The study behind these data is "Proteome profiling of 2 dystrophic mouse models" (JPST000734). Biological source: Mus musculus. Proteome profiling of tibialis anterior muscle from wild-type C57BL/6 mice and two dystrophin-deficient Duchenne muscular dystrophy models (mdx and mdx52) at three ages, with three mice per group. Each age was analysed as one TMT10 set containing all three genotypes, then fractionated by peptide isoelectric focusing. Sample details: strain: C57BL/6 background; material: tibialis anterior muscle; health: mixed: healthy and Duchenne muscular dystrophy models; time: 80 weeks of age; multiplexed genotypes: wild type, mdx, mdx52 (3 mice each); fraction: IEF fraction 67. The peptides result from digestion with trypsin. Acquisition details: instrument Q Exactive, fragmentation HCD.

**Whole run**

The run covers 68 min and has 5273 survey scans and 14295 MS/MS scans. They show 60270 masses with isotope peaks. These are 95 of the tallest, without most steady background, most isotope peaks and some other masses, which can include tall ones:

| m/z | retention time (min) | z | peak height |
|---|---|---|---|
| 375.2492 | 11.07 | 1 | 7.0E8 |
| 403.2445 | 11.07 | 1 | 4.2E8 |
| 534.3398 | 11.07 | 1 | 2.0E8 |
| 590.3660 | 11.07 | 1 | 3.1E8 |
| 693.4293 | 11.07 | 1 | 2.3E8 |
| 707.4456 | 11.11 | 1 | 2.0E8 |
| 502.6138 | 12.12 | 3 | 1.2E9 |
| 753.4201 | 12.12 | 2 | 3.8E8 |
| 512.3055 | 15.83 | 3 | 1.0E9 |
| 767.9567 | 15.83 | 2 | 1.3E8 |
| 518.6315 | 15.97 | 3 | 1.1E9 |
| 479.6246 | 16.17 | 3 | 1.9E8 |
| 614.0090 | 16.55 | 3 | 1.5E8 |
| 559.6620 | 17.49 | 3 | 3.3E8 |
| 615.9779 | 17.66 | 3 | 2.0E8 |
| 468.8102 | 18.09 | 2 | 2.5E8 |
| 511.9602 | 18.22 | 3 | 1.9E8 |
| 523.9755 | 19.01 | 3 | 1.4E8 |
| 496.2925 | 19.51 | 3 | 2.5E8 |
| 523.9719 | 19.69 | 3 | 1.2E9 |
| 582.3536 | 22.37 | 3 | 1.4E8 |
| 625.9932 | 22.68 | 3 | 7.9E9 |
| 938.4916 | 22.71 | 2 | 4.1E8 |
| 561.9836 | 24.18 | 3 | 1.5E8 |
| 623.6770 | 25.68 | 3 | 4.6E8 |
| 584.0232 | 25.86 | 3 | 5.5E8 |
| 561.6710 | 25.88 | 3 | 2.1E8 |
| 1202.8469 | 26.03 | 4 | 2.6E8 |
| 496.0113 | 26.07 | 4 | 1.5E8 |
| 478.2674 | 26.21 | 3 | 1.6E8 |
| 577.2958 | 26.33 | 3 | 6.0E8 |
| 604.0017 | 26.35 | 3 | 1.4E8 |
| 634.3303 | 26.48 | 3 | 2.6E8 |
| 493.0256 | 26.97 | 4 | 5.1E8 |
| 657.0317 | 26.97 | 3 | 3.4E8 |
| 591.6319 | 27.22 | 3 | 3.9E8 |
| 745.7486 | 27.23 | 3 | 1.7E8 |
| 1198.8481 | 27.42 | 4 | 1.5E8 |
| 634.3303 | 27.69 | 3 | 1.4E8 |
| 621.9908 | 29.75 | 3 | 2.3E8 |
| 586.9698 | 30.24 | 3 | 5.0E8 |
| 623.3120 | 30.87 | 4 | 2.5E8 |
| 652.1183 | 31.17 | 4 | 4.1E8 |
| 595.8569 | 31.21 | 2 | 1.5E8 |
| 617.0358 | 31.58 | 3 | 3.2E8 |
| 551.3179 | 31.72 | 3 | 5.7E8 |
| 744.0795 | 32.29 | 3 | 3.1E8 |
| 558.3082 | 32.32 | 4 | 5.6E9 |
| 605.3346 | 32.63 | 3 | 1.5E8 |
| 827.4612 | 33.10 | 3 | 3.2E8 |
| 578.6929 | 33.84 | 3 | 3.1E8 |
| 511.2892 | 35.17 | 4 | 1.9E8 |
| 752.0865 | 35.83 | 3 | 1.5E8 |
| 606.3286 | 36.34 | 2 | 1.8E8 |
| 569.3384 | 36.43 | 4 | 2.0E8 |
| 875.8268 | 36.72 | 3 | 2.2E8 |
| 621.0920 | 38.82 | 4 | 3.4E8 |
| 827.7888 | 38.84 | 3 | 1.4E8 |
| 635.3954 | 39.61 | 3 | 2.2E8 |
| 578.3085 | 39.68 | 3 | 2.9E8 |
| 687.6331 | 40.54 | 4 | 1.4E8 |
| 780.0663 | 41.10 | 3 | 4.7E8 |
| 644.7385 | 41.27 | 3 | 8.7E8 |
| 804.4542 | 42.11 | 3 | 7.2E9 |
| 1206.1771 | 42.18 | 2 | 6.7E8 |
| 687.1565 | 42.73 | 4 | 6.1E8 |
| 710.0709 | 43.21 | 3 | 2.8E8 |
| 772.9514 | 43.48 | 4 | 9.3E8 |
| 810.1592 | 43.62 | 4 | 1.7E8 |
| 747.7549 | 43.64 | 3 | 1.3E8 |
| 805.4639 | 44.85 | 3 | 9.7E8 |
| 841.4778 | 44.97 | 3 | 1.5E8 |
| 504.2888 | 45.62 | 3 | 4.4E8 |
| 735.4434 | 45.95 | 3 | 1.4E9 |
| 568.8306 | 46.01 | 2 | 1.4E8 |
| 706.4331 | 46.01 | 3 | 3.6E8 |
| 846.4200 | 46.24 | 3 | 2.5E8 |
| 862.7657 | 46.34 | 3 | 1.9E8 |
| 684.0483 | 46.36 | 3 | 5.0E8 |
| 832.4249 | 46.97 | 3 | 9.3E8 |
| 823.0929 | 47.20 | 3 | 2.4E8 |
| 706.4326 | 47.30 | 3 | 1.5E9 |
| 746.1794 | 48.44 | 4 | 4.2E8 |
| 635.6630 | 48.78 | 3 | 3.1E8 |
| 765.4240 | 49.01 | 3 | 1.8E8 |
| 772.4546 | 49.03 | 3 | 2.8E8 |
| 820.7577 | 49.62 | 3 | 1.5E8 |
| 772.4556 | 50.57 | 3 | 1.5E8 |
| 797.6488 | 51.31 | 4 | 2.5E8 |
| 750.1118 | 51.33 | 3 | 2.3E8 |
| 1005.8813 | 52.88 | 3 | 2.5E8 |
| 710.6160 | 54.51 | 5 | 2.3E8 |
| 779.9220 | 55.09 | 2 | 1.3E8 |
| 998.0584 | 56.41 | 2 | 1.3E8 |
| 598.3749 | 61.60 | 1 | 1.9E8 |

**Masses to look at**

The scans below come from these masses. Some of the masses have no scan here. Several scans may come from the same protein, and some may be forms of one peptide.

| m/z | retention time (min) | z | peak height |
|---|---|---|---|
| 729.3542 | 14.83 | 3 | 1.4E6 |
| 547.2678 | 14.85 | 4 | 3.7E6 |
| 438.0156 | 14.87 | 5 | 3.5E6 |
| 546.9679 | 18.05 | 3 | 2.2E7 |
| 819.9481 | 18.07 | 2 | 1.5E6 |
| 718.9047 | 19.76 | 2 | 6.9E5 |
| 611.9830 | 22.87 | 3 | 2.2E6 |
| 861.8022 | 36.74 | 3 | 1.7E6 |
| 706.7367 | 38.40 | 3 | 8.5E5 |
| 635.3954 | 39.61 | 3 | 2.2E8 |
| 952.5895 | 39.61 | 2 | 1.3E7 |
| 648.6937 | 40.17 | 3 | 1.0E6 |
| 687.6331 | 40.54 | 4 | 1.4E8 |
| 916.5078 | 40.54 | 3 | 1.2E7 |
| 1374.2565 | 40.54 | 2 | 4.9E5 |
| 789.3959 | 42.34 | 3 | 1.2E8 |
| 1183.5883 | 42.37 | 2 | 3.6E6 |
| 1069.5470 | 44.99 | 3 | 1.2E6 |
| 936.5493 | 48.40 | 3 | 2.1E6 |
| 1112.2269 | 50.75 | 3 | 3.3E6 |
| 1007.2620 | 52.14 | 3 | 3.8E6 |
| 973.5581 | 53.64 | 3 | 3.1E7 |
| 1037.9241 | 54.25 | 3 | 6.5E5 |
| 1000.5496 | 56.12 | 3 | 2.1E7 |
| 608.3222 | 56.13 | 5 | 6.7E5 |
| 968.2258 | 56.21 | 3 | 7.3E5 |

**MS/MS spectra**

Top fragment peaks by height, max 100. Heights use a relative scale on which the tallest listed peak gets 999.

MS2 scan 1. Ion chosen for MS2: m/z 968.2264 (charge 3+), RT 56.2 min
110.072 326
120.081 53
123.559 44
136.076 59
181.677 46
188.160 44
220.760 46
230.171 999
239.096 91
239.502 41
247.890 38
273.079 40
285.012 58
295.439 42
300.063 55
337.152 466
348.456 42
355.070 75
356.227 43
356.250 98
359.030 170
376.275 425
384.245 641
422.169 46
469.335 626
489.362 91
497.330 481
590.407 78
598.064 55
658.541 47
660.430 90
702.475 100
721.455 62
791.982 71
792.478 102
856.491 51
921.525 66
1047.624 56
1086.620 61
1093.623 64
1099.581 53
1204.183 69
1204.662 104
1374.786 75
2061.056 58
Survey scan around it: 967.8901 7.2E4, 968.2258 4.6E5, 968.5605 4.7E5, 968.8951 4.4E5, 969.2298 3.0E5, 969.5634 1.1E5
Assignment: (tmt)-PGIPTGPIK(tmt)FDEVTAEAMTLK(tmt) 0.99
Source protein: Titin (Ttn, A2ASS6)
Annotation:
230.171: tag ion
384.245: b(2)
469.335: a(3)
497.330: b(3)
376.275: y(1)
792.478: y(5)
356.250: a(2)
489.362: y(2)
660.430: b(9)^2
590.407: y(3)
921.525: y(6)
1093.623: y(8)
721.455: y(4)
120.081: imm(F)

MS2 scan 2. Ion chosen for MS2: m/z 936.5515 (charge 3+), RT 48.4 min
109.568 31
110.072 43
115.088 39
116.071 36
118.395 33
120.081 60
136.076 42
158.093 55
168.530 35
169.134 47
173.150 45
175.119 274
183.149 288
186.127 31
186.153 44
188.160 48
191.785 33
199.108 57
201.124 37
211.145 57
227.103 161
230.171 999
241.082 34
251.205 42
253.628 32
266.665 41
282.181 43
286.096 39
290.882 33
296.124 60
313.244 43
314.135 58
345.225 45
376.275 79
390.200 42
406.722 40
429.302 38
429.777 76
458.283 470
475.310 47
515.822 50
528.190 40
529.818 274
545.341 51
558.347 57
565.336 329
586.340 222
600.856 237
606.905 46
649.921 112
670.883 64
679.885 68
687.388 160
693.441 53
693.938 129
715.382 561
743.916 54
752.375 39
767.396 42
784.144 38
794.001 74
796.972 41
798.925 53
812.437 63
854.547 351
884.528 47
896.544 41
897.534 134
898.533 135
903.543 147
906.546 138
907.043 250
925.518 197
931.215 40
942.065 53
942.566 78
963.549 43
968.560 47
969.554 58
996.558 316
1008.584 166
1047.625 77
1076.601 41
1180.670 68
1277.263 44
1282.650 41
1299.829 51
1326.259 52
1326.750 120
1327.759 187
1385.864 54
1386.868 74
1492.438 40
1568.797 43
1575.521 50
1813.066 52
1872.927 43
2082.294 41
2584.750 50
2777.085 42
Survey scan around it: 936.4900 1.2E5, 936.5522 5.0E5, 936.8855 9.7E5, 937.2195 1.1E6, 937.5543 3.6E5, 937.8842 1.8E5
Assignment: (tmt)-K(succ)QEPIAPESISSK(tmt)PVIVTGLR 0.90
Source protein: Titin (Ttn, A2ASS6)
Annotation:
230.171: tag ion
715.382: b(3)
458.283: b(1)
854.547: y(8)
996.558: b(6)
175.119: y(1)
907.043: y(15)^2 13C
586.340: b(2)
925.518: b(5)
687.388: a(3)
906.546: y(15)^2
897.534: y(15)-H2O^2
649.921: y(10)^2
942.566: y(16)^2 13C
1386.868: y(11) 13C
812.437: b(4)
296.124: PES-H2O internal
314.135: PES internal
558.347: a(2)
158.093: y(1)-NH3
1385.864: y(11)
693.441: y(11)^2
942.065: y(16)^2
798.925: b(12)^2
545.341: y(5)
968.560: a(6)
345.225: y(3)
282.181: PIA internal
406.722: b(4)^2

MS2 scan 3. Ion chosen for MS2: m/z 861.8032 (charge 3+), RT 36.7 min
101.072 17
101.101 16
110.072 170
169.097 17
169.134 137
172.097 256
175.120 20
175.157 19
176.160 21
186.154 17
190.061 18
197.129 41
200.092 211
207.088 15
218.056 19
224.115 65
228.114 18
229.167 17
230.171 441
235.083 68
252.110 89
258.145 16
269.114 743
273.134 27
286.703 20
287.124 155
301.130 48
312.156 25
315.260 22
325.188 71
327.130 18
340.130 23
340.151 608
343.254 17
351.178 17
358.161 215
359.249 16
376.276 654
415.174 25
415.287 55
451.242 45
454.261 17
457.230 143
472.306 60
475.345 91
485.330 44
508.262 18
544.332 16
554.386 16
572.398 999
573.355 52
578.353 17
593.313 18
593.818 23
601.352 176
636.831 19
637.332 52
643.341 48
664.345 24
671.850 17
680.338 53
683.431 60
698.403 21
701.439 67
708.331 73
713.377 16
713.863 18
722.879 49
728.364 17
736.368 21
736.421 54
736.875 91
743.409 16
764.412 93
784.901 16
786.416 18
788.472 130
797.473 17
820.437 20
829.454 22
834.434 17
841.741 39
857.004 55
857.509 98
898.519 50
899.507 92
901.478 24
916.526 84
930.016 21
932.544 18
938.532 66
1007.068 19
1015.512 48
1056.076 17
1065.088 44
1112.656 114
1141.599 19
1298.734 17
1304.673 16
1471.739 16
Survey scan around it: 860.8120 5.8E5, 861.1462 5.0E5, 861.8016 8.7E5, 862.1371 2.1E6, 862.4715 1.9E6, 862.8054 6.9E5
Assignment: (tmt)-VSAVNHYGK(succ)GEPVQSEPVK(tmt) 0.50
Source protein: Titin (Ttn, A2ASS6), if the peptide is right
Annotation:
572.398: y(3)
376.276: y(1)
230.171: tag ion
110.072: imm(H)
788.472: y(5)
1112.656: y(8)
899.507: y(6)-NH3
475.345: y(2)
916.526: y(6)
325.188: PVQ internal
701.439: y(4)
683.431: y(4)-H2O
898.519: y(6)-H2O
643.341: b(9)^2
415.174: NHY internal
736.368: b(11)^2
286.703: y(3)^2
834.434: b(13)^2
671.850: b(10)^2
351.178: VNH internal
101.072: imm(Q)
554.386: y(3)-H2O
258.145: SAV internal
784.901: b(12)^2
359.249: y(1)-NH3
1471.739: b(11)

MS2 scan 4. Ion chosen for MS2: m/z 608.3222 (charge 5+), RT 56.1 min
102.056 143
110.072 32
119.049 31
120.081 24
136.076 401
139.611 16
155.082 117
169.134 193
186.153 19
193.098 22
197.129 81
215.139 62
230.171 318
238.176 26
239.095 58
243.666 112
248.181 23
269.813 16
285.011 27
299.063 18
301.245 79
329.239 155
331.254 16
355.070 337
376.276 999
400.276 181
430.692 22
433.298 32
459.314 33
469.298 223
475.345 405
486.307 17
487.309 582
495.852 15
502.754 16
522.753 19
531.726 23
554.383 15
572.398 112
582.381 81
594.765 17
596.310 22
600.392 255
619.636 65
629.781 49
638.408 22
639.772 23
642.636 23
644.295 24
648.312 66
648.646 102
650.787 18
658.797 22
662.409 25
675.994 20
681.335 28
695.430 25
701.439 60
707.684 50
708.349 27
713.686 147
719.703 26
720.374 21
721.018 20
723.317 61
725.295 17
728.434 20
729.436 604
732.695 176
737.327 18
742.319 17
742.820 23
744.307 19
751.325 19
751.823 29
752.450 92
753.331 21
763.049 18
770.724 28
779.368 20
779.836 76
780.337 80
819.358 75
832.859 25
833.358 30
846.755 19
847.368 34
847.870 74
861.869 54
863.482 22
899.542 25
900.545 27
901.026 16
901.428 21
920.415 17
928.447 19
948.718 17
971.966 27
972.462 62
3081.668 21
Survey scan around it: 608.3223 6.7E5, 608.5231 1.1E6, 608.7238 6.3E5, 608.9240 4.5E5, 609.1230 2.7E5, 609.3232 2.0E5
Assignment: (tmt)-VASIEIGPVSGQIMHAIGEEGGYVK(tmt) and a calcium ion in place of two protons (+37.947 Da), position not fixed by the fragments 0.90
Source protein: Titin (Ttn, A2ASS6)
Annotation:
376.276: y(1)
729.436: b(5)
487.309: b(3)
475.345: y(2)
136.076: imm(Y)
230.171: tag ion
600.392: b(4)
469.298: b(3)-H2O
169.134: PV-CO internal
400.276: b(2)
732.695: y(19)^3
329.239: b(1)
713.686: y(18)^3
102.056: imm(E)
155.082: GP internal
572.398: a(4)
648.646: y(16)^3 13C
752.450: y(5)
197.129: PV internal
582.381: b(4)-H2O
301.245: a(1)
648.312: y(16)^3
701.439: a(5)
459.314: a(3)
110.072: imm(H)
681.335: y(17)^3
900.545: b(7) 13C
971.966: y(16)^2
238.176: y(2)^2
899.542: b(7)
695.430: y(4)
638.408: y(3)
863.482: y(6)-H2O
779.368: y(12)^2
928.447: y(15)^2

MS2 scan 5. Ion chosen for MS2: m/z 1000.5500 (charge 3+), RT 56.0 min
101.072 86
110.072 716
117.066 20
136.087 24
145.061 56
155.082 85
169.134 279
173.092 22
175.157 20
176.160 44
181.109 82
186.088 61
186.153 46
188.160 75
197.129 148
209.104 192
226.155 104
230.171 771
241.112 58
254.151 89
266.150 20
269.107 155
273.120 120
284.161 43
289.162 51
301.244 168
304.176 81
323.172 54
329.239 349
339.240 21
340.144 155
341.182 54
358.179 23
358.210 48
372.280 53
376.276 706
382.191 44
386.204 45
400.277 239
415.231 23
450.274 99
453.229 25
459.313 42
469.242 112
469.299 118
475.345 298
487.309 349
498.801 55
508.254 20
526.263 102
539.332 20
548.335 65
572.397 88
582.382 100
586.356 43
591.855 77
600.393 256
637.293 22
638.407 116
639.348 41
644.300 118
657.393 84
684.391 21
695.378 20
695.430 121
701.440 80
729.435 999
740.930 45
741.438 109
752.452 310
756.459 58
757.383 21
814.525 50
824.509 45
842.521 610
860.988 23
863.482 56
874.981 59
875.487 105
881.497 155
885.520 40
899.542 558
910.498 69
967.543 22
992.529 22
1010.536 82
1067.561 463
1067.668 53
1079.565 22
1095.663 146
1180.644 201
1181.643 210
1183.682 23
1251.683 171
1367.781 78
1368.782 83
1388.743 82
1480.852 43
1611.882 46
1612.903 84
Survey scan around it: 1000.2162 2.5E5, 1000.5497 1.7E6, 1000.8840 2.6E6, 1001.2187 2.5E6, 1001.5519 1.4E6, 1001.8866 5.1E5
Against scan 4, the neutral mass is about 37.95 Da lighter. Recurring here: that scan's b(4), b(5), b(7), y(1), y(2), y(3), y(4) and y(5).
Assignment: (tmt)-VASIEIGPVSGQIMHAIGEEGGYVK(tmt) 0.99
Source protein: Titin (Ttn, A2ASS6)
Annotation:
729.435: b(5)
230.171: tag ion
110.072: imm(H)
376.276: y(1)
842.521: b(6)
899.542: b(7)
1067.561: y(8)
487.309: b(3)
329.239: b(1)
752.452: y(5)
475.345: y(2)
169.134: PV-CO internal
600.393: b(4)
400.277: b(2)
1181.643: y(9) 13C
1180.644: y(9)
209.104: HA internal
1251.683: y(10)
301.244: a(1)
340.144: MHA internal
881.497: y(6)
269.107: MH internal
197.129: PV internal
1095.663: b(9)
695.430: y(4)
273.120: SGQ internal
469.299: b(3)-H2O
638.407: y(3)
469.242: PVSGQ internal
875.487: b(15)^2 13C
582.382: b(4)-H2O
254.151: GPV internal
572.397: a(4)
101.072: imm(Q)
155.082: GP internal
1368.782: b(12) 13C
1010.536: y(7)
1388.743: y(11)
181.109: HA-CO internal
701.440: a(5)
1367.781: b(12)
910.498: b(16)^2
186.088: GQ internal
874.981: b(15)^2
241.112: MH-CO internal
863.482: y(6)-H2O
145.061: SG internal
341.182: GPVS internal
372.280: a(2)
1067.668: a(9)
814.525: a(6)
386.204: SGQI internal
824.509: b(6)-H2O
382.191: IMH internal
284.161: PVS internal
1480.852: b(13)
459.313: a(3)
453.229: IMHA internal
1079.565: y(19)^2
992.529: y(7)-H2O
117.066: SG-CO internal
266.150: PVS-H2O internal

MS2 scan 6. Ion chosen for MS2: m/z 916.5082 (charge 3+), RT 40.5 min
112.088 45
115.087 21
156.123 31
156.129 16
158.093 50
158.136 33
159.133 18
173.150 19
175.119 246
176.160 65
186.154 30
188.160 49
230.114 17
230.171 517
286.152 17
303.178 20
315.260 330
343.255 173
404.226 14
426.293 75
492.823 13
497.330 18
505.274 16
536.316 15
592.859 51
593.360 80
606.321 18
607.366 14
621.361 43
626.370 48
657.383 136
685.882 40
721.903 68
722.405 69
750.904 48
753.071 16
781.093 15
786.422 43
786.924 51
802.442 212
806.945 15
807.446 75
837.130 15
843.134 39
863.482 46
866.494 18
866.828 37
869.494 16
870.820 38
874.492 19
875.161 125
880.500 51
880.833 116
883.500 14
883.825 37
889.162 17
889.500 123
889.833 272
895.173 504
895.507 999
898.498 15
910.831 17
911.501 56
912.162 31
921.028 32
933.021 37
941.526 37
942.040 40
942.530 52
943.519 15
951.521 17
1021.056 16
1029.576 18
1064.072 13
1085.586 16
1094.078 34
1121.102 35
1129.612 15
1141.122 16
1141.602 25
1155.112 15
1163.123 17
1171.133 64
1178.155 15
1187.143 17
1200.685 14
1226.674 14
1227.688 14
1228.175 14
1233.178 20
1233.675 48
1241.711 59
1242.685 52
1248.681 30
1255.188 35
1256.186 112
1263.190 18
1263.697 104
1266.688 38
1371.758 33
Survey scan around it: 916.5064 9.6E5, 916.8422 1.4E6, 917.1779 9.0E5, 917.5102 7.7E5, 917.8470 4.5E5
Assignment: (tmt)-IM(ox)AEK(tmt)EEEELLRPVTTTQR 0.99
Source protein: Titin (Ttn, A2ASS6)
Annotation:
895.507: prec-CH4SO^3 13C
230.171: tag ion
895.173: prec-CH4SO^3
315.260: a(1)
175.119: y(1)
802.442: y(7)
343.255: b(1)
657.383: y(11)^2
426.293: b(2)-CH4SO
722.405: y(12)^2 13C
721.903: y(12)^2
1241.711: b(7)-CH4SO
592.859: y(10)^2
786.924: y(13)^2 13C
158.093: y(1)-NH3
626.370: b(4)-CH4SO
112.088: imm(R-NH3)
786.422: y(13)^2
1121.102: y(17)-NH3^2
303.178: y(2)
1029.576: y(15)^2
497.330: b(3)-CH4SO
606.321: y(5)
910.831: prec-NH3^3
286.152: y(2)-NH3
1021.056: y(15)-NH3^2
1085.586: y(16)-NH3^2
505.274: y(4)
1129.612: y(17)^2
536.316: y(9)^2
404.226: y(3)

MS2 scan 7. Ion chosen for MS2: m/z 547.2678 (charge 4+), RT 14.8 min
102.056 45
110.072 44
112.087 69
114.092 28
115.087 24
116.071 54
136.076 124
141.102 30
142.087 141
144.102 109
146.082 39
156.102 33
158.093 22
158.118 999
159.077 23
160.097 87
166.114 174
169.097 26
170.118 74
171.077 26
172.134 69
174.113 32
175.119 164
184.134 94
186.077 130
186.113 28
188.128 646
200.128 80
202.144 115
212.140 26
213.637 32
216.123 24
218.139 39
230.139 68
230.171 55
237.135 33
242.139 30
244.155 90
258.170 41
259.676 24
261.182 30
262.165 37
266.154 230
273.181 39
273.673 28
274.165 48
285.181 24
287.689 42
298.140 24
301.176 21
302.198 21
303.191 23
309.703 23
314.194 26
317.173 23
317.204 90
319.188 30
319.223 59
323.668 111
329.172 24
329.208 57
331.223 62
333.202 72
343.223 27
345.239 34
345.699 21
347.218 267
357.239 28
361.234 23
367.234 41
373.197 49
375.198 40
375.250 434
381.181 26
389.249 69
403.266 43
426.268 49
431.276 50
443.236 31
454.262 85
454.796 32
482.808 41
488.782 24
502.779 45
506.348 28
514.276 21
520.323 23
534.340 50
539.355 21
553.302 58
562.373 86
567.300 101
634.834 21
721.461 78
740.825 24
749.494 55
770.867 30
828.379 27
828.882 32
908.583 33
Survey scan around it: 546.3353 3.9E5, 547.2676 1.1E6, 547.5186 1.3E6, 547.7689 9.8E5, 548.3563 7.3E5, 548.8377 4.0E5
Assignment: (tmt)-SHPRPAEEYEDDAERR 0.99
Source protein: Titin (Ttn, A2ASS6)
Annotation:
266.154: y(4)^2
166.114: y(2)^2
175.119: y(1)
136.076: imm(Y)
323.668: y(5)^2
567.300: b(8)^2
317.204: b(1)
454.262: b(2)
112.087: imm(R-NH3)
331.223: y(2)
230.171: tag ion
426.268: a(2)
102.056: imm(E)
502.779: b(7)^2
110.072: imm(H)
828.882: b(12)^2 13C
443.236: y(3)-NH3
770.867: b(11)^2
828.379: b(12)^2
314.194: y(2)-NH3
381.181: y(6)^2
298.140: PAE internal
158.093: y(1)-NH3
345.699: b(4)-NH3^2
514.276: y(4)-NH3

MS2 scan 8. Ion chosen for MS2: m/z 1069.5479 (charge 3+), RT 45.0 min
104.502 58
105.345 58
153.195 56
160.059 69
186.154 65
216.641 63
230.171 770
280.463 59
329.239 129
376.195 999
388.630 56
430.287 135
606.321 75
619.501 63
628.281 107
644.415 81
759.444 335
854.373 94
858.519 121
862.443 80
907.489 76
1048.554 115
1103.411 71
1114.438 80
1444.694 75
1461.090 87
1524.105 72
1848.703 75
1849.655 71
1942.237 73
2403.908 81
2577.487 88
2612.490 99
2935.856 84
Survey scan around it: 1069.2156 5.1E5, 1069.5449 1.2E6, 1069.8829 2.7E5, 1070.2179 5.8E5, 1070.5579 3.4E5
Assignment: (tmt)-VTLTDVSQTSASLM(ox)WEK(tmt)PEHDGGSR isolated at M+1 0.70 / (tmt)-VTLTDVSQTSASLMW(ox)EK(tmt)PEHDGGSR isolated at M+1 0.20
Too few site-determining ions to place the modification firmly.
Source protein: Titin (Ttn, A2ASS6)
Annotation for the leading candidate:
376.195: y(4)
230.171: tag ion
759.444: b(5)
430.287: b(2)
329.239: b(1)
858.519: b(6)
628.281: y(6)
854.373: y(8)
644.415: b(4)
606.321: y(9)^2

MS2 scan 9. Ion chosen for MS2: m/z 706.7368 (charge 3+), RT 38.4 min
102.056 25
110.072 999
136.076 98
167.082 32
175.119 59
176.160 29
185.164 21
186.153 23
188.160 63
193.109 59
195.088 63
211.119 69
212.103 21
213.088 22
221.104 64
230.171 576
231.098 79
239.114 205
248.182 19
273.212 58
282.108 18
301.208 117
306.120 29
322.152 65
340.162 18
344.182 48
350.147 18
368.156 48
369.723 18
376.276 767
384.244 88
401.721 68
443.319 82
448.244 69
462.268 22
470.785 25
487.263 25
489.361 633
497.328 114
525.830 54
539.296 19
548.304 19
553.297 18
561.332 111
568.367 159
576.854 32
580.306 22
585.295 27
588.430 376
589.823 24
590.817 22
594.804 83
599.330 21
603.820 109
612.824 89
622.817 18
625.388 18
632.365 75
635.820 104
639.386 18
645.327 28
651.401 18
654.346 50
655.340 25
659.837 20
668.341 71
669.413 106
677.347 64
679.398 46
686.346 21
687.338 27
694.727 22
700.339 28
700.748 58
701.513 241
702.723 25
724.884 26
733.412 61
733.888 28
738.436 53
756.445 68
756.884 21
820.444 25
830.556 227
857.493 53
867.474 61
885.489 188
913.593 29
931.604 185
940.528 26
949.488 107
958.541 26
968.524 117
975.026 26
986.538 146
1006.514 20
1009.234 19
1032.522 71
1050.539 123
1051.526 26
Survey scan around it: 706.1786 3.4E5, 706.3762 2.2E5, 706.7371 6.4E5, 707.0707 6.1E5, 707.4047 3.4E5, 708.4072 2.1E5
Assignment: (tmt)-AM(ox)IATSETHTELVIK(tmt) 0.99
Source protein: Titin (Ttn, A2ASS6)
Annotation:
110.072: imm(H)
376.276: y(1)
489.361: y(2)
230.171: tag ion
588.430: y(3)
701.513: y(4)
830.556: y(5)
239.114: TH internal
885.489: b(7)-CH4SO
931.604: y(6)
568.367: b(4)-CH4SO
986.538: b(8)-CH4SO
1050.539: b(8)
301.208: b(1)
497.328: b(3)-CH4SO
561.332: b(3)
949.488: b(7)
669.413: b(5)-CH4SO
635.820: b(10)-H2O^2
384.244: b(2)-CH4SO
231.098: ET internal
632.365: b(4)
1032.522: b(8)-H2O
211.119: TH-CO internal
448.244: b(2)
756.445: b(6)-CH4SO
322.152: THT-H2O internal
221.104: TH-H2O internal
733.412: b(5)
273.212: a(1)
525.830: y(7)-H2O^2
368.156: ETH internal
344.182: TEL internal
913.593: y(6)-H2O
700.339: b(11)-H2O^2
585.295: b(9)-H2O^2
820.444: b(6)
102.056: imm(E)
213.088: ET-H2O internal
756.884: b(12)-H2O^2
340.162: THT internal
350.147: ETH-H2O internal

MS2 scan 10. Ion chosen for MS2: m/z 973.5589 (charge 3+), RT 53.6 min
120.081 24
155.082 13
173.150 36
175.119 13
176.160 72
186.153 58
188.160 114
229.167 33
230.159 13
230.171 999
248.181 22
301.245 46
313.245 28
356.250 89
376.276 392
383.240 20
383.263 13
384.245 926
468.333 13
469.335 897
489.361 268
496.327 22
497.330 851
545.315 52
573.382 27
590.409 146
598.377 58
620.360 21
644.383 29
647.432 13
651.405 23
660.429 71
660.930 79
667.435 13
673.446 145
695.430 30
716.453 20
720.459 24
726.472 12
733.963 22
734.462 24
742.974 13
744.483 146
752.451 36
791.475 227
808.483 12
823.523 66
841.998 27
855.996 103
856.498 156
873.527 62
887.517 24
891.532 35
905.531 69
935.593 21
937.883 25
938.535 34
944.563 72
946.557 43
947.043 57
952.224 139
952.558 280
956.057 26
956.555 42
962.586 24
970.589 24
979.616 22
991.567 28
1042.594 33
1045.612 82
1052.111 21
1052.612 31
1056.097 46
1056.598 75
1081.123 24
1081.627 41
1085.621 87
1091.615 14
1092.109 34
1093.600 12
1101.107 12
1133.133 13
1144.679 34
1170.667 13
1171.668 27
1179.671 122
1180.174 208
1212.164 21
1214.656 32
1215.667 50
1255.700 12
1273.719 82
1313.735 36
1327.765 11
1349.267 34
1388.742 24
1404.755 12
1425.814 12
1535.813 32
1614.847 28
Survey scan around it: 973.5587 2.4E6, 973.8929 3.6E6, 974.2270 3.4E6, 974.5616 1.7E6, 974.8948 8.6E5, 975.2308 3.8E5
Against scan 1, this peptide measures about 16.00 Da heavier. Recurring here: that scan's b(2), b(3), b(9)^2, y(1), y(2) and y(3). Shifted by that mass: scan 1's y(5) to 808.483.
Assignment: (tmt)-PGIPTGPIK(tmt)FDEVTAEAM(ox)TLK(tmt) 0.99
Source protein: Titin (Ttn, A2ASS6)
Annotation:
230.171: tag ion
384.245: b(2)
469.335: a(3)
497.330: b(3)
376.276: y(1)
952.558: prec-CH4SO^3 13C
489.361: y(2)
791.475: b(11)^2
856.498: b(12)^2 13C
590.409: y(3)
744.483: y(5)-CH4SO
673.446: y(4)-CH4SO
952.224: prec-CH4SO^3
855.996: b(12)^2
356.250: a(2)
1045.612: y(8)-CH4SO
1273.719: y(10)-CH4SO
660.930: b(9)^2 13C
1056.598: b(16)^2 13C
944.563: y(7)-CH4SO
660.429: b(9)^2
905.531: b(13)^2
823.523: PTGPIK(tmt) internal
873.527: y(6)-CH4SO
947.043: b(14)-H2O^2
1056.097: b(16)^2
956.555: b(14)^2 13C
752.451: b(6)
1092.109: b(17)^2 13C
1144.679: y(9)-CH4SO
1535.813: y(12)-CH4SO
695.430: b(5)
991.567: b(15)^2
573.382: y(3)-NH3
956.057: b(14)^2
962.586: b(8)
734.462: b(10)^2 13C
1388.742: y(11)-CH4SO
120.081: imm(F)
733.963: b(10)^2
620.360: K(tmt)FD internal
1091.615: b(17)^2
667.435: a(5)
155.082: GP internal
808.483: y(5)

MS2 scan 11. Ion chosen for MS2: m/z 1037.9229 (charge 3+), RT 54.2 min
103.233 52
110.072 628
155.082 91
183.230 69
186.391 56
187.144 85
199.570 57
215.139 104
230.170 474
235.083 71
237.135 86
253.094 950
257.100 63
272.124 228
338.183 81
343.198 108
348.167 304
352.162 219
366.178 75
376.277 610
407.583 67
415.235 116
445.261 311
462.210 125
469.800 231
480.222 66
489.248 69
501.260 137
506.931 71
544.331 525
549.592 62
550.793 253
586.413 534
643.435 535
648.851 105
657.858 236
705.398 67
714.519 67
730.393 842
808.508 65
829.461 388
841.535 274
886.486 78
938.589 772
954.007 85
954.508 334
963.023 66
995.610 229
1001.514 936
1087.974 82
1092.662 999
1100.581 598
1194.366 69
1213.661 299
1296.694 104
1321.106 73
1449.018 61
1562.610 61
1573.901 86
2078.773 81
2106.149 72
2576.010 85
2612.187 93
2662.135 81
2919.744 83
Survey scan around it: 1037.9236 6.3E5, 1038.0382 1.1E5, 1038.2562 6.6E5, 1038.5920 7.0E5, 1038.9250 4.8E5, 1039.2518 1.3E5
Assignment: (tmt)-NTVGEVGDVITIQVHDIPGPPTGPIK(tmt) 0.99
Source protein: Titin (Ttn, A2ASS6)
Annotation:
1092.662: y(9)
253.094: HD internal
1001.514: b(8)
730.393: b(5)
938.589: y(7)
110.072: imm(H)
376.277: y(1)
1100.581: b(9)
643.435: y(4)
586.413: y(3)
544.331: b(3)
230.170: tag ion
829.461: b(6)
445.261: b(2)
1213.661: b(10)
841.535: y(6)
469.800: y(7)^2
995.610: y(8)
272.124: VGD internal
352.162: VHD internal
343.198: TIQ internal
1296.694: b(11)-H2O
215.139: IT internal
155.082: PG internal
237.135: VH internal
954.007: b(16)^2
187.144: IT-CO internal
886.486: b(7)
366.178: HDI internal
480.222: QVHD internal

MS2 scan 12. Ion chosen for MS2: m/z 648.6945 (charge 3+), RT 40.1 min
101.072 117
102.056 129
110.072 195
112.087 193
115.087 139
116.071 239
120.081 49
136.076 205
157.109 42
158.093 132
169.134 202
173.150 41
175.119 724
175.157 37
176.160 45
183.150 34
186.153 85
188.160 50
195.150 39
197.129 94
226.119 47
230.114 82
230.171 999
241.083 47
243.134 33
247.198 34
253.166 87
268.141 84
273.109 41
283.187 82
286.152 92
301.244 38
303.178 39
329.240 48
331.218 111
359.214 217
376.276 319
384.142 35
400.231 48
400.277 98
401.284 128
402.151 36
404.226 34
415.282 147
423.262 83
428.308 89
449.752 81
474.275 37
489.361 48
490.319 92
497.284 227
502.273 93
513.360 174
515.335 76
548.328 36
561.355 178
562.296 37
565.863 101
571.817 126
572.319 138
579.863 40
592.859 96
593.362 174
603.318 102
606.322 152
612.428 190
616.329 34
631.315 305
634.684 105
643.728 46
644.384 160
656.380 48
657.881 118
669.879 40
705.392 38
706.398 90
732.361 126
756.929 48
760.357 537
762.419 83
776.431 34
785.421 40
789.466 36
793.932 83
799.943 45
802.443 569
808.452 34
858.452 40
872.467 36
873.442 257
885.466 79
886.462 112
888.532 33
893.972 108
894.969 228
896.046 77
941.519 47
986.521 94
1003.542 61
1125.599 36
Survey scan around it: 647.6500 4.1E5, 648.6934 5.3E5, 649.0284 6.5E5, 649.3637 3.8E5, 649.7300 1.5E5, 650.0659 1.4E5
Relative to scan 6, the neutral mass is about 803.44 Da lighter. The peaks in common include that scan's y(1), y(2), y(3), y(5), y(7) and y(10)^2.
Assignment: (tmt)-EE(me)EELLRPVTTTQR 0.85
Source protein: Titin (Ttn, A2ASS6)
Annotation:
230.171: tag ion
175.119: y(1)
802.443: y(7)
760.357: b(4)
631.315: b(3)
873.442: b(5)
359.214: b(1)
112.087: imm(R-NH3)
606.322: y(5)
572.319: b(7)^2 13C
158.093: y(1)-NH3
102.056: imm(E)
571.817: b(7)^2
732.361: a(4)
101.072: imm(Q)
331.218: a(1)
603.318: a(3)
592.859: y(10)^2
986.521: b(6)
502.273: b(2)
286.152: y(2)-NH3
762.419: b(11)-NH3^2
941.519: y(8)-NH3
157.109: y(1)-H2O
669.879: b(9)^2
785.421: y(7)-NH3
303.178: y(2)
705.392: y(6)
474.275: a(2)
1125.599: b(7)-NH3
402.151: E(me)EE internal
384.142: E(me)EE-H2O internal
404.226: y(3)

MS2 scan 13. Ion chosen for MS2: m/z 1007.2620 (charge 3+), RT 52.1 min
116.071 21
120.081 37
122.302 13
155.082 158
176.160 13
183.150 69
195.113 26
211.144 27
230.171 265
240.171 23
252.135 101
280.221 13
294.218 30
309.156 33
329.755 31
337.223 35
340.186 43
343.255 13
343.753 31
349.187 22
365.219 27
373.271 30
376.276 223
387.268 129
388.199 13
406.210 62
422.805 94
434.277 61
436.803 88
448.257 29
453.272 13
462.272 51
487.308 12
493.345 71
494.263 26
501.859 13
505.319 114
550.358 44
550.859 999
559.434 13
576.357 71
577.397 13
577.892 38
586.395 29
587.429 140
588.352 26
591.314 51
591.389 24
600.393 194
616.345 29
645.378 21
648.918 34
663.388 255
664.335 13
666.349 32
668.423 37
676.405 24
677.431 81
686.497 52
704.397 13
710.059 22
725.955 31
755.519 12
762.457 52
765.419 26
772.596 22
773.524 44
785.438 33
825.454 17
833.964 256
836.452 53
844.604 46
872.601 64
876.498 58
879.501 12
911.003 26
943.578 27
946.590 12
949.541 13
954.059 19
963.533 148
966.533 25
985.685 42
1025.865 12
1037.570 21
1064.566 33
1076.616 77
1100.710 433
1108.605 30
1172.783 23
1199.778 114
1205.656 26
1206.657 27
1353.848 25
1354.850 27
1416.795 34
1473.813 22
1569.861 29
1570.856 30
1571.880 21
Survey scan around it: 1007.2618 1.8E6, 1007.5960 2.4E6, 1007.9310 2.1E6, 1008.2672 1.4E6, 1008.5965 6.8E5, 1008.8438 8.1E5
Assignment: (tmt)-K(tmt)VSVLDVPGPPGPIEISNVSAEK(tmt) 0.99
Source protein: Titin (Ttn, A2ASS6)
Annotation:
550.859: b(6)^2
1100.710: b(6)
230.171: tag ion
833.964: y(14)^2
663.388: y(4)
376.276: y(1)
600.393: b(7)^2
155.082: PG internal
963.533: y(7)
587.429: b(1)
387.268: b(3)^2
505.319: y(2)
1199.778: b(7)
252.135: PGP internal
436.803: b(4)^2
677.431: b(9)^2
1076.616: y(8)
576.357: y(3)
493.345: b(5)^2
183.150: PI-CO internal
872.601: b(4)
406.210: PGPPG internal
876.498: y(6)
762.457: y(5)
686.497: b(2)
462.272: PPGPI internal
591.314: PPGPIE internal
844.604: a(4)
773.524: b(3)
340.186: PIE internal
985.685: b(5)
668.423: b(9)-H2O^2
648.918: b(8)^2
309.156: GPPG internal
785.438: y(13)^2
725.955: b(10)^2
343.753: b(2)^2
1570.856: y(13) 13C
294.218: b(1)^2
1569.861: y(13)
365.219: PGPI internal
1206.657: y(9) 13C
1354.850: b(9) 13C
211.144: PI internal
494.263: PGPIE internal
195.113: PP internal
911.003: y(16)^2
1205.656: y(9)
1353.848: b(9)
591.389: b(7)-H2O^2
349.187: PGPP internal
645.378: y(4)-H2O
825.454: y(14)-NH3^2
559.434: a(1)
453.272: PIEI internal
755.519: b(3)-H2O
487.308: y(2)-H2O

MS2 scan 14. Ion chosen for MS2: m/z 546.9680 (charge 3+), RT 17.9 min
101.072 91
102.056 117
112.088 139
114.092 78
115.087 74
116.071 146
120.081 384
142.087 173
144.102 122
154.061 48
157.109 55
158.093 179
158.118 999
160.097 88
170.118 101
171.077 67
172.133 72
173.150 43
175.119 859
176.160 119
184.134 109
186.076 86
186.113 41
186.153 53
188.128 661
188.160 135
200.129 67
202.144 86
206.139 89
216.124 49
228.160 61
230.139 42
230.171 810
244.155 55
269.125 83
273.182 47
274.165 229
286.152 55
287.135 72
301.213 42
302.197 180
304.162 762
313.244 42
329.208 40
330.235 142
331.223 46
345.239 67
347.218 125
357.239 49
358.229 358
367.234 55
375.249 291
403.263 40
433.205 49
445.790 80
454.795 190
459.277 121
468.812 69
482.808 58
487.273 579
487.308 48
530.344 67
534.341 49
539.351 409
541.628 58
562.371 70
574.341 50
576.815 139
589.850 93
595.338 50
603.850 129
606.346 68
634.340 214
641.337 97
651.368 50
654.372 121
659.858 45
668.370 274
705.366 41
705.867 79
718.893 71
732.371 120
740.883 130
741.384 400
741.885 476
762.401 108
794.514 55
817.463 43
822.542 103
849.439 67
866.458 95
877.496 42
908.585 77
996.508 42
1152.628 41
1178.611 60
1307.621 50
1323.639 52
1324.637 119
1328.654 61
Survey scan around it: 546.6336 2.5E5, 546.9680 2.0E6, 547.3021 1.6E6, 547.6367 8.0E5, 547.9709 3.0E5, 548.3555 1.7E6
Assignment: (tmt)-QEFQSK(tmt)EER 0.99
Source protein: Titin (Ttn, A2ASS6)
Annotation:
175.119: y(1)
230.171: tag ion
304.162: y(2)
487.273: b(2)
120.081: imm(F)
358.229: b(1)
668.370: b(7)^2
634.340: b(3)
158.093: y(1)-NH3
330.235: a(1)
112.088: imm(R-NH3)
576.815: y(7)^2
603.850: b(6)^2
459.277: a(2)
102.056: imm(E)
762.401: b(4)
641.337: y(8)^2
101.072: imm(Q)
287.135: y(2)-NH3
606.346: a(3)
849.439: b(5)
157.109: y(1)-H2O
286.152: y(2)-H2O
595.338: b(6)-NH3^2
574.341: SK(tmt)E internal
433.205: y(3)
659.858: b(7)-NH3^2
877.496: y(5)
1152.628: y(7)

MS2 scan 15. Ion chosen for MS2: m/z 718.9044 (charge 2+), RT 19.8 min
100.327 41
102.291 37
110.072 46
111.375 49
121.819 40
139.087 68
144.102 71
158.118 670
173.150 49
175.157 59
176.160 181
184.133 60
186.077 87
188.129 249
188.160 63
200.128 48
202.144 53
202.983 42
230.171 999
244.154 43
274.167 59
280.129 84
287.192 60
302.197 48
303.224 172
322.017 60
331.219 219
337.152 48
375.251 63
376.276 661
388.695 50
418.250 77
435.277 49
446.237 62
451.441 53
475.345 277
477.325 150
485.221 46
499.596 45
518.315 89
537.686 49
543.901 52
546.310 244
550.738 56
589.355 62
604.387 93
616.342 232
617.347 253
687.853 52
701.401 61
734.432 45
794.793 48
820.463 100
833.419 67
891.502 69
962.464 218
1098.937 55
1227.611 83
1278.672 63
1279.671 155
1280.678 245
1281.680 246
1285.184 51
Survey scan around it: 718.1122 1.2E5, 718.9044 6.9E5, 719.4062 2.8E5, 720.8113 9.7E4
Assignment: (tmt)-TSQASEEVK(tmt) 0.99
Source protein: Titin (Ttn, A2ASS6)
Annotation:
230.171: tag ion
376.276: y(1)
475.345: y(2)
617.347: b(4)
546.310: b(3)
331.219: b(1)
962.464: b(7)
303.224: a(1)
820.463: y(5)
604.387: y(3)
518.315: a(3)
418.250: b(2)
891.502: y(6)
833.419: b(6)
589.355: a(4)

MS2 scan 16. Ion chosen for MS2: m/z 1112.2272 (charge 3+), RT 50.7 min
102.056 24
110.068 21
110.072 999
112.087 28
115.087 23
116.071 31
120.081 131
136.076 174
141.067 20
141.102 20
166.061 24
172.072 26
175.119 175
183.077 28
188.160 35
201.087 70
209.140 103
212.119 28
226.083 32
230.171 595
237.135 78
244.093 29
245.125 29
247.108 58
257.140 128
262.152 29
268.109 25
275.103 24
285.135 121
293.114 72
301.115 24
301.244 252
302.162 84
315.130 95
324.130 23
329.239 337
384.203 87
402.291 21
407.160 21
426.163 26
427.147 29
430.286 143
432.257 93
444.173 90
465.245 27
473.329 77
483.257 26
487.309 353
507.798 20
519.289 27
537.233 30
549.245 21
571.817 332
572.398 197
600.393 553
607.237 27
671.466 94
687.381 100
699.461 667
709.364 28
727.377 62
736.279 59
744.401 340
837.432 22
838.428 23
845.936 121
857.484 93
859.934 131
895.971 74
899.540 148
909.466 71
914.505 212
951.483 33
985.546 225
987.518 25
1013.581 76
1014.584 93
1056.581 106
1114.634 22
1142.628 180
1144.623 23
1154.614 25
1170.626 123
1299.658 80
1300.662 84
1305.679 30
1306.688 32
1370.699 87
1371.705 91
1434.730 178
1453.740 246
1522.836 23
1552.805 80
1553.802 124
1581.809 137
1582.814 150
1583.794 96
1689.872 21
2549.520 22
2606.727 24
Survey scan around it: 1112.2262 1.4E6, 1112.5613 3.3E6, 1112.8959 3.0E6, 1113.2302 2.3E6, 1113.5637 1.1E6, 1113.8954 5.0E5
Assignment: (tmt)-VTGLVE(me)GNEYEFHVM(ox)AENAAGIGPASGISR 0.90
Source protein: Titin (Ttn, A2ASS6)
Annotation:
110.072: imm(H)
699.461: b(5)
230.171: tag ion
600.393: b(4)
487.309: b(3)
744.401: y(8)
329.239: b(1)
301.244: a(1)
1453.740: y(16)-CH4SO
985.546: y(11)
914.505: y(10)
572.398: a(4)
1142.628: b(9)
1434.730: b(11)
175.119: y(1)
136.076: imm(Y)
1582.814: b(12) 13C
899.540: b(7)
430.286: b(2)
1581.809: b(12)
120.081: imm(F)
859.934: b(13)^2
257.140: FH-CO internal
1553.802: a(12)
1170.626: y(13)
285.135: FH internal
1056.581: y(12)
209.140: HV-CO internal
687.381: y(7)
315.130: E(me)GN internal
671.466: a(5)
432.257: y(4)
1014.584: b(8) 13C
857.484: y(9)
1371.705: y(15) 13C
444.173: E(me)GNE internal
384.203: FHV internal
1370.699: y(15)
1300.662: y(14) 13C
1552.805: y(17)-CH4SO
1299.658: y(14)
237.135: HV internal
1013.581: b(8)
293.114: EY internal
909.466: b(14)^2
201.087: E(me)G internal
727.377: y(8)-NH3
226.083: NE-H2O internal
1306.688: b(10) 13C
1305.679: b(10)
262.152: y(2)
245.125: y(2)-NH3
244.093: NE internal
183.077: E(me)G-H2O internal
112.087: imm(R-NH3)
519.289: y(5)
172.072: GN internal
301.115: GNE internal
275.103: EY-H2O internal
102.056: imm(E)
1114.634: a(9)
1689.872: y(18)-CH4SO
402.291: a(2)
407.160: NEY internal

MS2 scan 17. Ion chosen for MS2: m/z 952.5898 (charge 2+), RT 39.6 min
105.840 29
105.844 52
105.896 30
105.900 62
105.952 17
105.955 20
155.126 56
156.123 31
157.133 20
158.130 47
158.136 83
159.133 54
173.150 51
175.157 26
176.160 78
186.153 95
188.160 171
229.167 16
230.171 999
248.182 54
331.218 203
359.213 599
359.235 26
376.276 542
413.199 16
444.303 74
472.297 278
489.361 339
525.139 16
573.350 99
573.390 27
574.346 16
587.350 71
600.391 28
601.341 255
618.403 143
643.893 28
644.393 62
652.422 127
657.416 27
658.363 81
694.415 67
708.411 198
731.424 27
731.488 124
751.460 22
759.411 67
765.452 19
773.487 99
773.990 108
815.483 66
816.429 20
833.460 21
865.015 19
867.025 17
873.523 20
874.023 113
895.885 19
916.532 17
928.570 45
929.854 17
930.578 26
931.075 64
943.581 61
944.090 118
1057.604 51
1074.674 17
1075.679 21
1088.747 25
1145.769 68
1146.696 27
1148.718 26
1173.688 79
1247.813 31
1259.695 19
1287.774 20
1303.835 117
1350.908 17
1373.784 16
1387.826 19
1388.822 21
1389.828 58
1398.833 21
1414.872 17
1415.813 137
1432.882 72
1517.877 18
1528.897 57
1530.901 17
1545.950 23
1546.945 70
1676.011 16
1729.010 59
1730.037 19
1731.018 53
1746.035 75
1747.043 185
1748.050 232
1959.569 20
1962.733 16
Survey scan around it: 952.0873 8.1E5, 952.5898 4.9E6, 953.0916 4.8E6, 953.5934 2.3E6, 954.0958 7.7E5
Assignment: (tmt)-ELEGTGK(tmt)LEIK(tmt) 0.99
Source protein: Titin (Ttn, A2ASS6)
Annotation:
230.171: tag ion
359.213: b(1)
376.276: y(1)
489.361: y(2)
472.297: b(2)
601.341: b(3)
331.218: a(1)
708.411: b(9)^2
618.403: y(3)
1415.813: b(9)
652.422: y(8)^2
731.488: y(4)
944.090: prec-H2O^2 13C
1303.835: y(8)
773.990: y(10)^2 13C
773.487: y(10)^2
573.350: a(3)
658.363: b(4)
1173.688: b(7)
444.303: a(2)
1432.882: y(9)
587.350: b(7)^2
1145.769: y(6)
759.411: b(5)
943.581: prec-H2O^2
1528.897: b(10)
643.893: b(8)^2
600.391: y(3)-H2O
657.416: GK(tmt)LE internal
573.390: y(6)^2
1088.747: y(5)
1388.822: a(9) 13C
816.429: b(6)
1387.826: a(9)
1414.872: y(9)-H2O

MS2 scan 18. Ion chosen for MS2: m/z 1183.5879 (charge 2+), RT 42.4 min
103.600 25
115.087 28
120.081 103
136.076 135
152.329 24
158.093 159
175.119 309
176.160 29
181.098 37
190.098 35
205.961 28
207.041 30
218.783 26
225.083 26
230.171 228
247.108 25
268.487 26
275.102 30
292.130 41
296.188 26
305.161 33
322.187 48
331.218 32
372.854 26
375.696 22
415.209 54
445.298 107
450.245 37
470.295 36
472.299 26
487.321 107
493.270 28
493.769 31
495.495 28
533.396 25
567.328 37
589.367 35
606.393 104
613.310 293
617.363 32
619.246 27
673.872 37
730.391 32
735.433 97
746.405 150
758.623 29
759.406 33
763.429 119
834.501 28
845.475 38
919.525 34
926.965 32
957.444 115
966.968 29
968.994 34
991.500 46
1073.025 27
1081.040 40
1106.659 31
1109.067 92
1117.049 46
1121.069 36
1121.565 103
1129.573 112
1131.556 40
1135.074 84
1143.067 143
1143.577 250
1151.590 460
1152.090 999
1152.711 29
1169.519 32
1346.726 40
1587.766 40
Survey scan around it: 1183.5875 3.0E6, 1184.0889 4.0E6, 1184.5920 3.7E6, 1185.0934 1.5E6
Assignment: (tmt)-TRFEVTGLM(ox)ENTEYQFR 0.99
Source protein: Titin (Ttn, A2ASS6)
Annotation:
1152.090: prec-CH4SO^2 13C
1151.590: prec-CH4SO^2
175.119: y(1)
613.310: y(4)
230.171: tag ion
158.093: y(1)-NH3
746.405: b(4)-NH3
136.076: imm(Y)
763.429: b(4)
957.444: y(7)
487.321: b(2)
606.393: a(3)
120.081: imm(F)
735.433: a(4)
322.187: y(2)
845.475: b(5)-NH3
450.245: y(3)
567.328: b(8)^2
470.295: b(2)-NH3
305.161: y(2)-NH3
617.363: b(3)-NH3
1169.519: y(9)-CH4SO
331.218: b(1)

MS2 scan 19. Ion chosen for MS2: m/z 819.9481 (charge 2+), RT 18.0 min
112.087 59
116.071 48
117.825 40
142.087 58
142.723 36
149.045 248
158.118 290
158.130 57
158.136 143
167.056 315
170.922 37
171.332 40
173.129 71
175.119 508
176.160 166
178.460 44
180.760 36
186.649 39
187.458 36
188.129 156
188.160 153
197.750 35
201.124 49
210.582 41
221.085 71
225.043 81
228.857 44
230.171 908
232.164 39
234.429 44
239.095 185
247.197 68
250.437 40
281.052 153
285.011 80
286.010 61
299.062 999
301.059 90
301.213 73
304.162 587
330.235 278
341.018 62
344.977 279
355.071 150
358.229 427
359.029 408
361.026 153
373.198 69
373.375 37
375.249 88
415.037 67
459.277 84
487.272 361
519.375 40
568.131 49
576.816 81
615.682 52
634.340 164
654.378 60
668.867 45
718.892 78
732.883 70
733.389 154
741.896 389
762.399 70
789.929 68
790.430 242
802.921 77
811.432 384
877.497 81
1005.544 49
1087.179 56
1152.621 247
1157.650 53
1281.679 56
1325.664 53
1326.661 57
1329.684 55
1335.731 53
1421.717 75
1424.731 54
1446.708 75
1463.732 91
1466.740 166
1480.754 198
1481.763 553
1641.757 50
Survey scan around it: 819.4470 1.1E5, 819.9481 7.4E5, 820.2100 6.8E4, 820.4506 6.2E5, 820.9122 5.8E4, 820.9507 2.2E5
The same neutral mass as scan 14, at another charge and at about the same time. Recurring here: scan 14's b(2), b(3), b(4), y(1), y(2), y(5), y(7) and y(7)^2.
Assignment: (tmt)-QEFQSK(tmt)EER 0.99
Source protein: Titin (Ttn, A2ASS6)
Annotation:
230.171: tag ion
304.162: y(2)
175.119: y(1)
358.229: b(1)
811.432: prec-NH3^2
487.272: b(2)
330.235: a(1)
1152.621: y(7)
634.340: b(3)
459.277: a(2)
877.497: y(5)
576.816: y(7)^2
762.399: b(4)
112.087: imm(R-NH3)
1335.731: b(7)

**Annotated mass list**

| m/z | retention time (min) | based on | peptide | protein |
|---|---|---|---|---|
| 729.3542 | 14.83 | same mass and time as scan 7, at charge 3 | (tmt)-SHPRPAEEYEDDAERR | Ttn |
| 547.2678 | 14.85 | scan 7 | (tmt)-SHPRPAEEYEDDAERR | Ttn |
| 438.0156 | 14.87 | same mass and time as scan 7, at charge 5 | (tmt)-SHPRPAEEYEDDAERR | Ttn |
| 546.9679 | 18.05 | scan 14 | (tmt)-QEFQSK(tmt)EER | Ttn |
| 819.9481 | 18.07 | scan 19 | (tmt)-QEFQSK(tmt)EER | Ttn |
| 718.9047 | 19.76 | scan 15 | (tmt)-TSQASEEVK(tmt) | Ttn |
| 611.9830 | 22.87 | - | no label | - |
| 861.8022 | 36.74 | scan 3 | (tmt)-VSAVNHYGK(succ)GEPVQSEPVK(tmt) (uncertain) | Ttn, if the peptide is right |
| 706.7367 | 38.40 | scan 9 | (tmt)-AM(ox)IATSETHTELVIK(tmt) | Ttn |
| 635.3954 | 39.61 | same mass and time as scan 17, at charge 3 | (tmt)-ELEGTGK(tmt)LEIK(tmt) | Ttn |
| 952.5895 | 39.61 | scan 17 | (tmt)-ELEGTGK(tmt)LEIK(tmt) | Ttn |
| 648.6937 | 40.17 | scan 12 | (tmt)-EE(me)EELLRPVTTTQR | Ttn |
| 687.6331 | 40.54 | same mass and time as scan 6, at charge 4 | (tmt)-IM(ox)AEK(tmt)EEEELLRPVTTTQR | Ttn |
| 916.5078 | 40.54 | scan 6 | (tmt)-IM(ox)AEK(tmt)EEEELLRPVTTTQR | Ttn |
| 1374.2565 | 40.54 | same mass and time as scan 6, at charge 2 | (tmt)-IM(ox)AEK(tmt)EEEELLRPVTTTQR | Ttn |
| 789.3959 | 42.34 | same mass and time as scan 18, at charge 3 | (tmt)-TRFEVTGLM(ox)ENTEYQFR | Ttn |
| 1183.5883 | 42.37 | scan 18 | (tmt)-TRFEVTGLM(ox)ENTEYQFR | Ttn |
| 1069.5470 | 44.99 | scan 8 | (tmt)-VTLTDVSQTSASLM(ox)WEK(tmt)PEHDGGSR isolated at M+1 (site uncertain) | Ttn |
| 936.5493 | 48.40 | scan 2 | (tmt)-K(succ)QEPIAPESISSK(tmt)PVIVTGLR | Ttn |
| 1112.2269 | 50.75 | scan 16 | (tmt)-VTGLVE(me)GNEYEFHVM(ox)AENAAGIGPASGISR | Ttn |
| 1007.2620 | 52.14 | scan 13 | (tmt)-K(tmt)VSVLDVPGPPGPIEISNVSAEK(tmt) | Ttn |
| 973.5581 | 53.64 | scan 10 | (tmt)-PGIPTGPIK(tmt)FDEVTAEAM(ox)TLK(tmt) | Ttn |
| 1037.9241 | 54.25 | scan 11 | (tmt)-NTVGEVGDVITIQVHDIPGPPTGPIK(tmt) | Ttn |
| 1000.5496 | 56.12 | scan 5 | (tmt)-VASIEIGPVSGQIMHAIGEEGGYVK(tmt) | Ttn |
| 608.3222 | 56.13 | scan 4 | (tmt)-VASIEIGPVSGQIMHAIGEEGGYVK(tmt), carrying a calcium ion in place of two protons (+37.947 Da) at an undetermined site | Ttn |
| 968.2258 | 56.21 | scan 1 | (tmt)-PGIPTGPIK(tmt)FDEVTAEAMTLK(tmt) | Ttn |

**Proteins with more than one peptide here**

- Scans 1, 2, 4, 5, 6, 7, 8, 9, 10, 11, 12, 13, 14, 15, 16, 17, 18 and 19: 15 peptides of Titin (Ttn, A2ASS6). These scans cover residues 21436-21452, 21865-21885, 22255-22277, 22931-22956, 23290-23300, 26008-26032, 30003-30032, 31970-31984, 33351-33375, 33681-33689, 33985-34003, 34081-34096, 34628-34648 and 34817-34825 of its 35213 residues. Scan 3 may belong here too.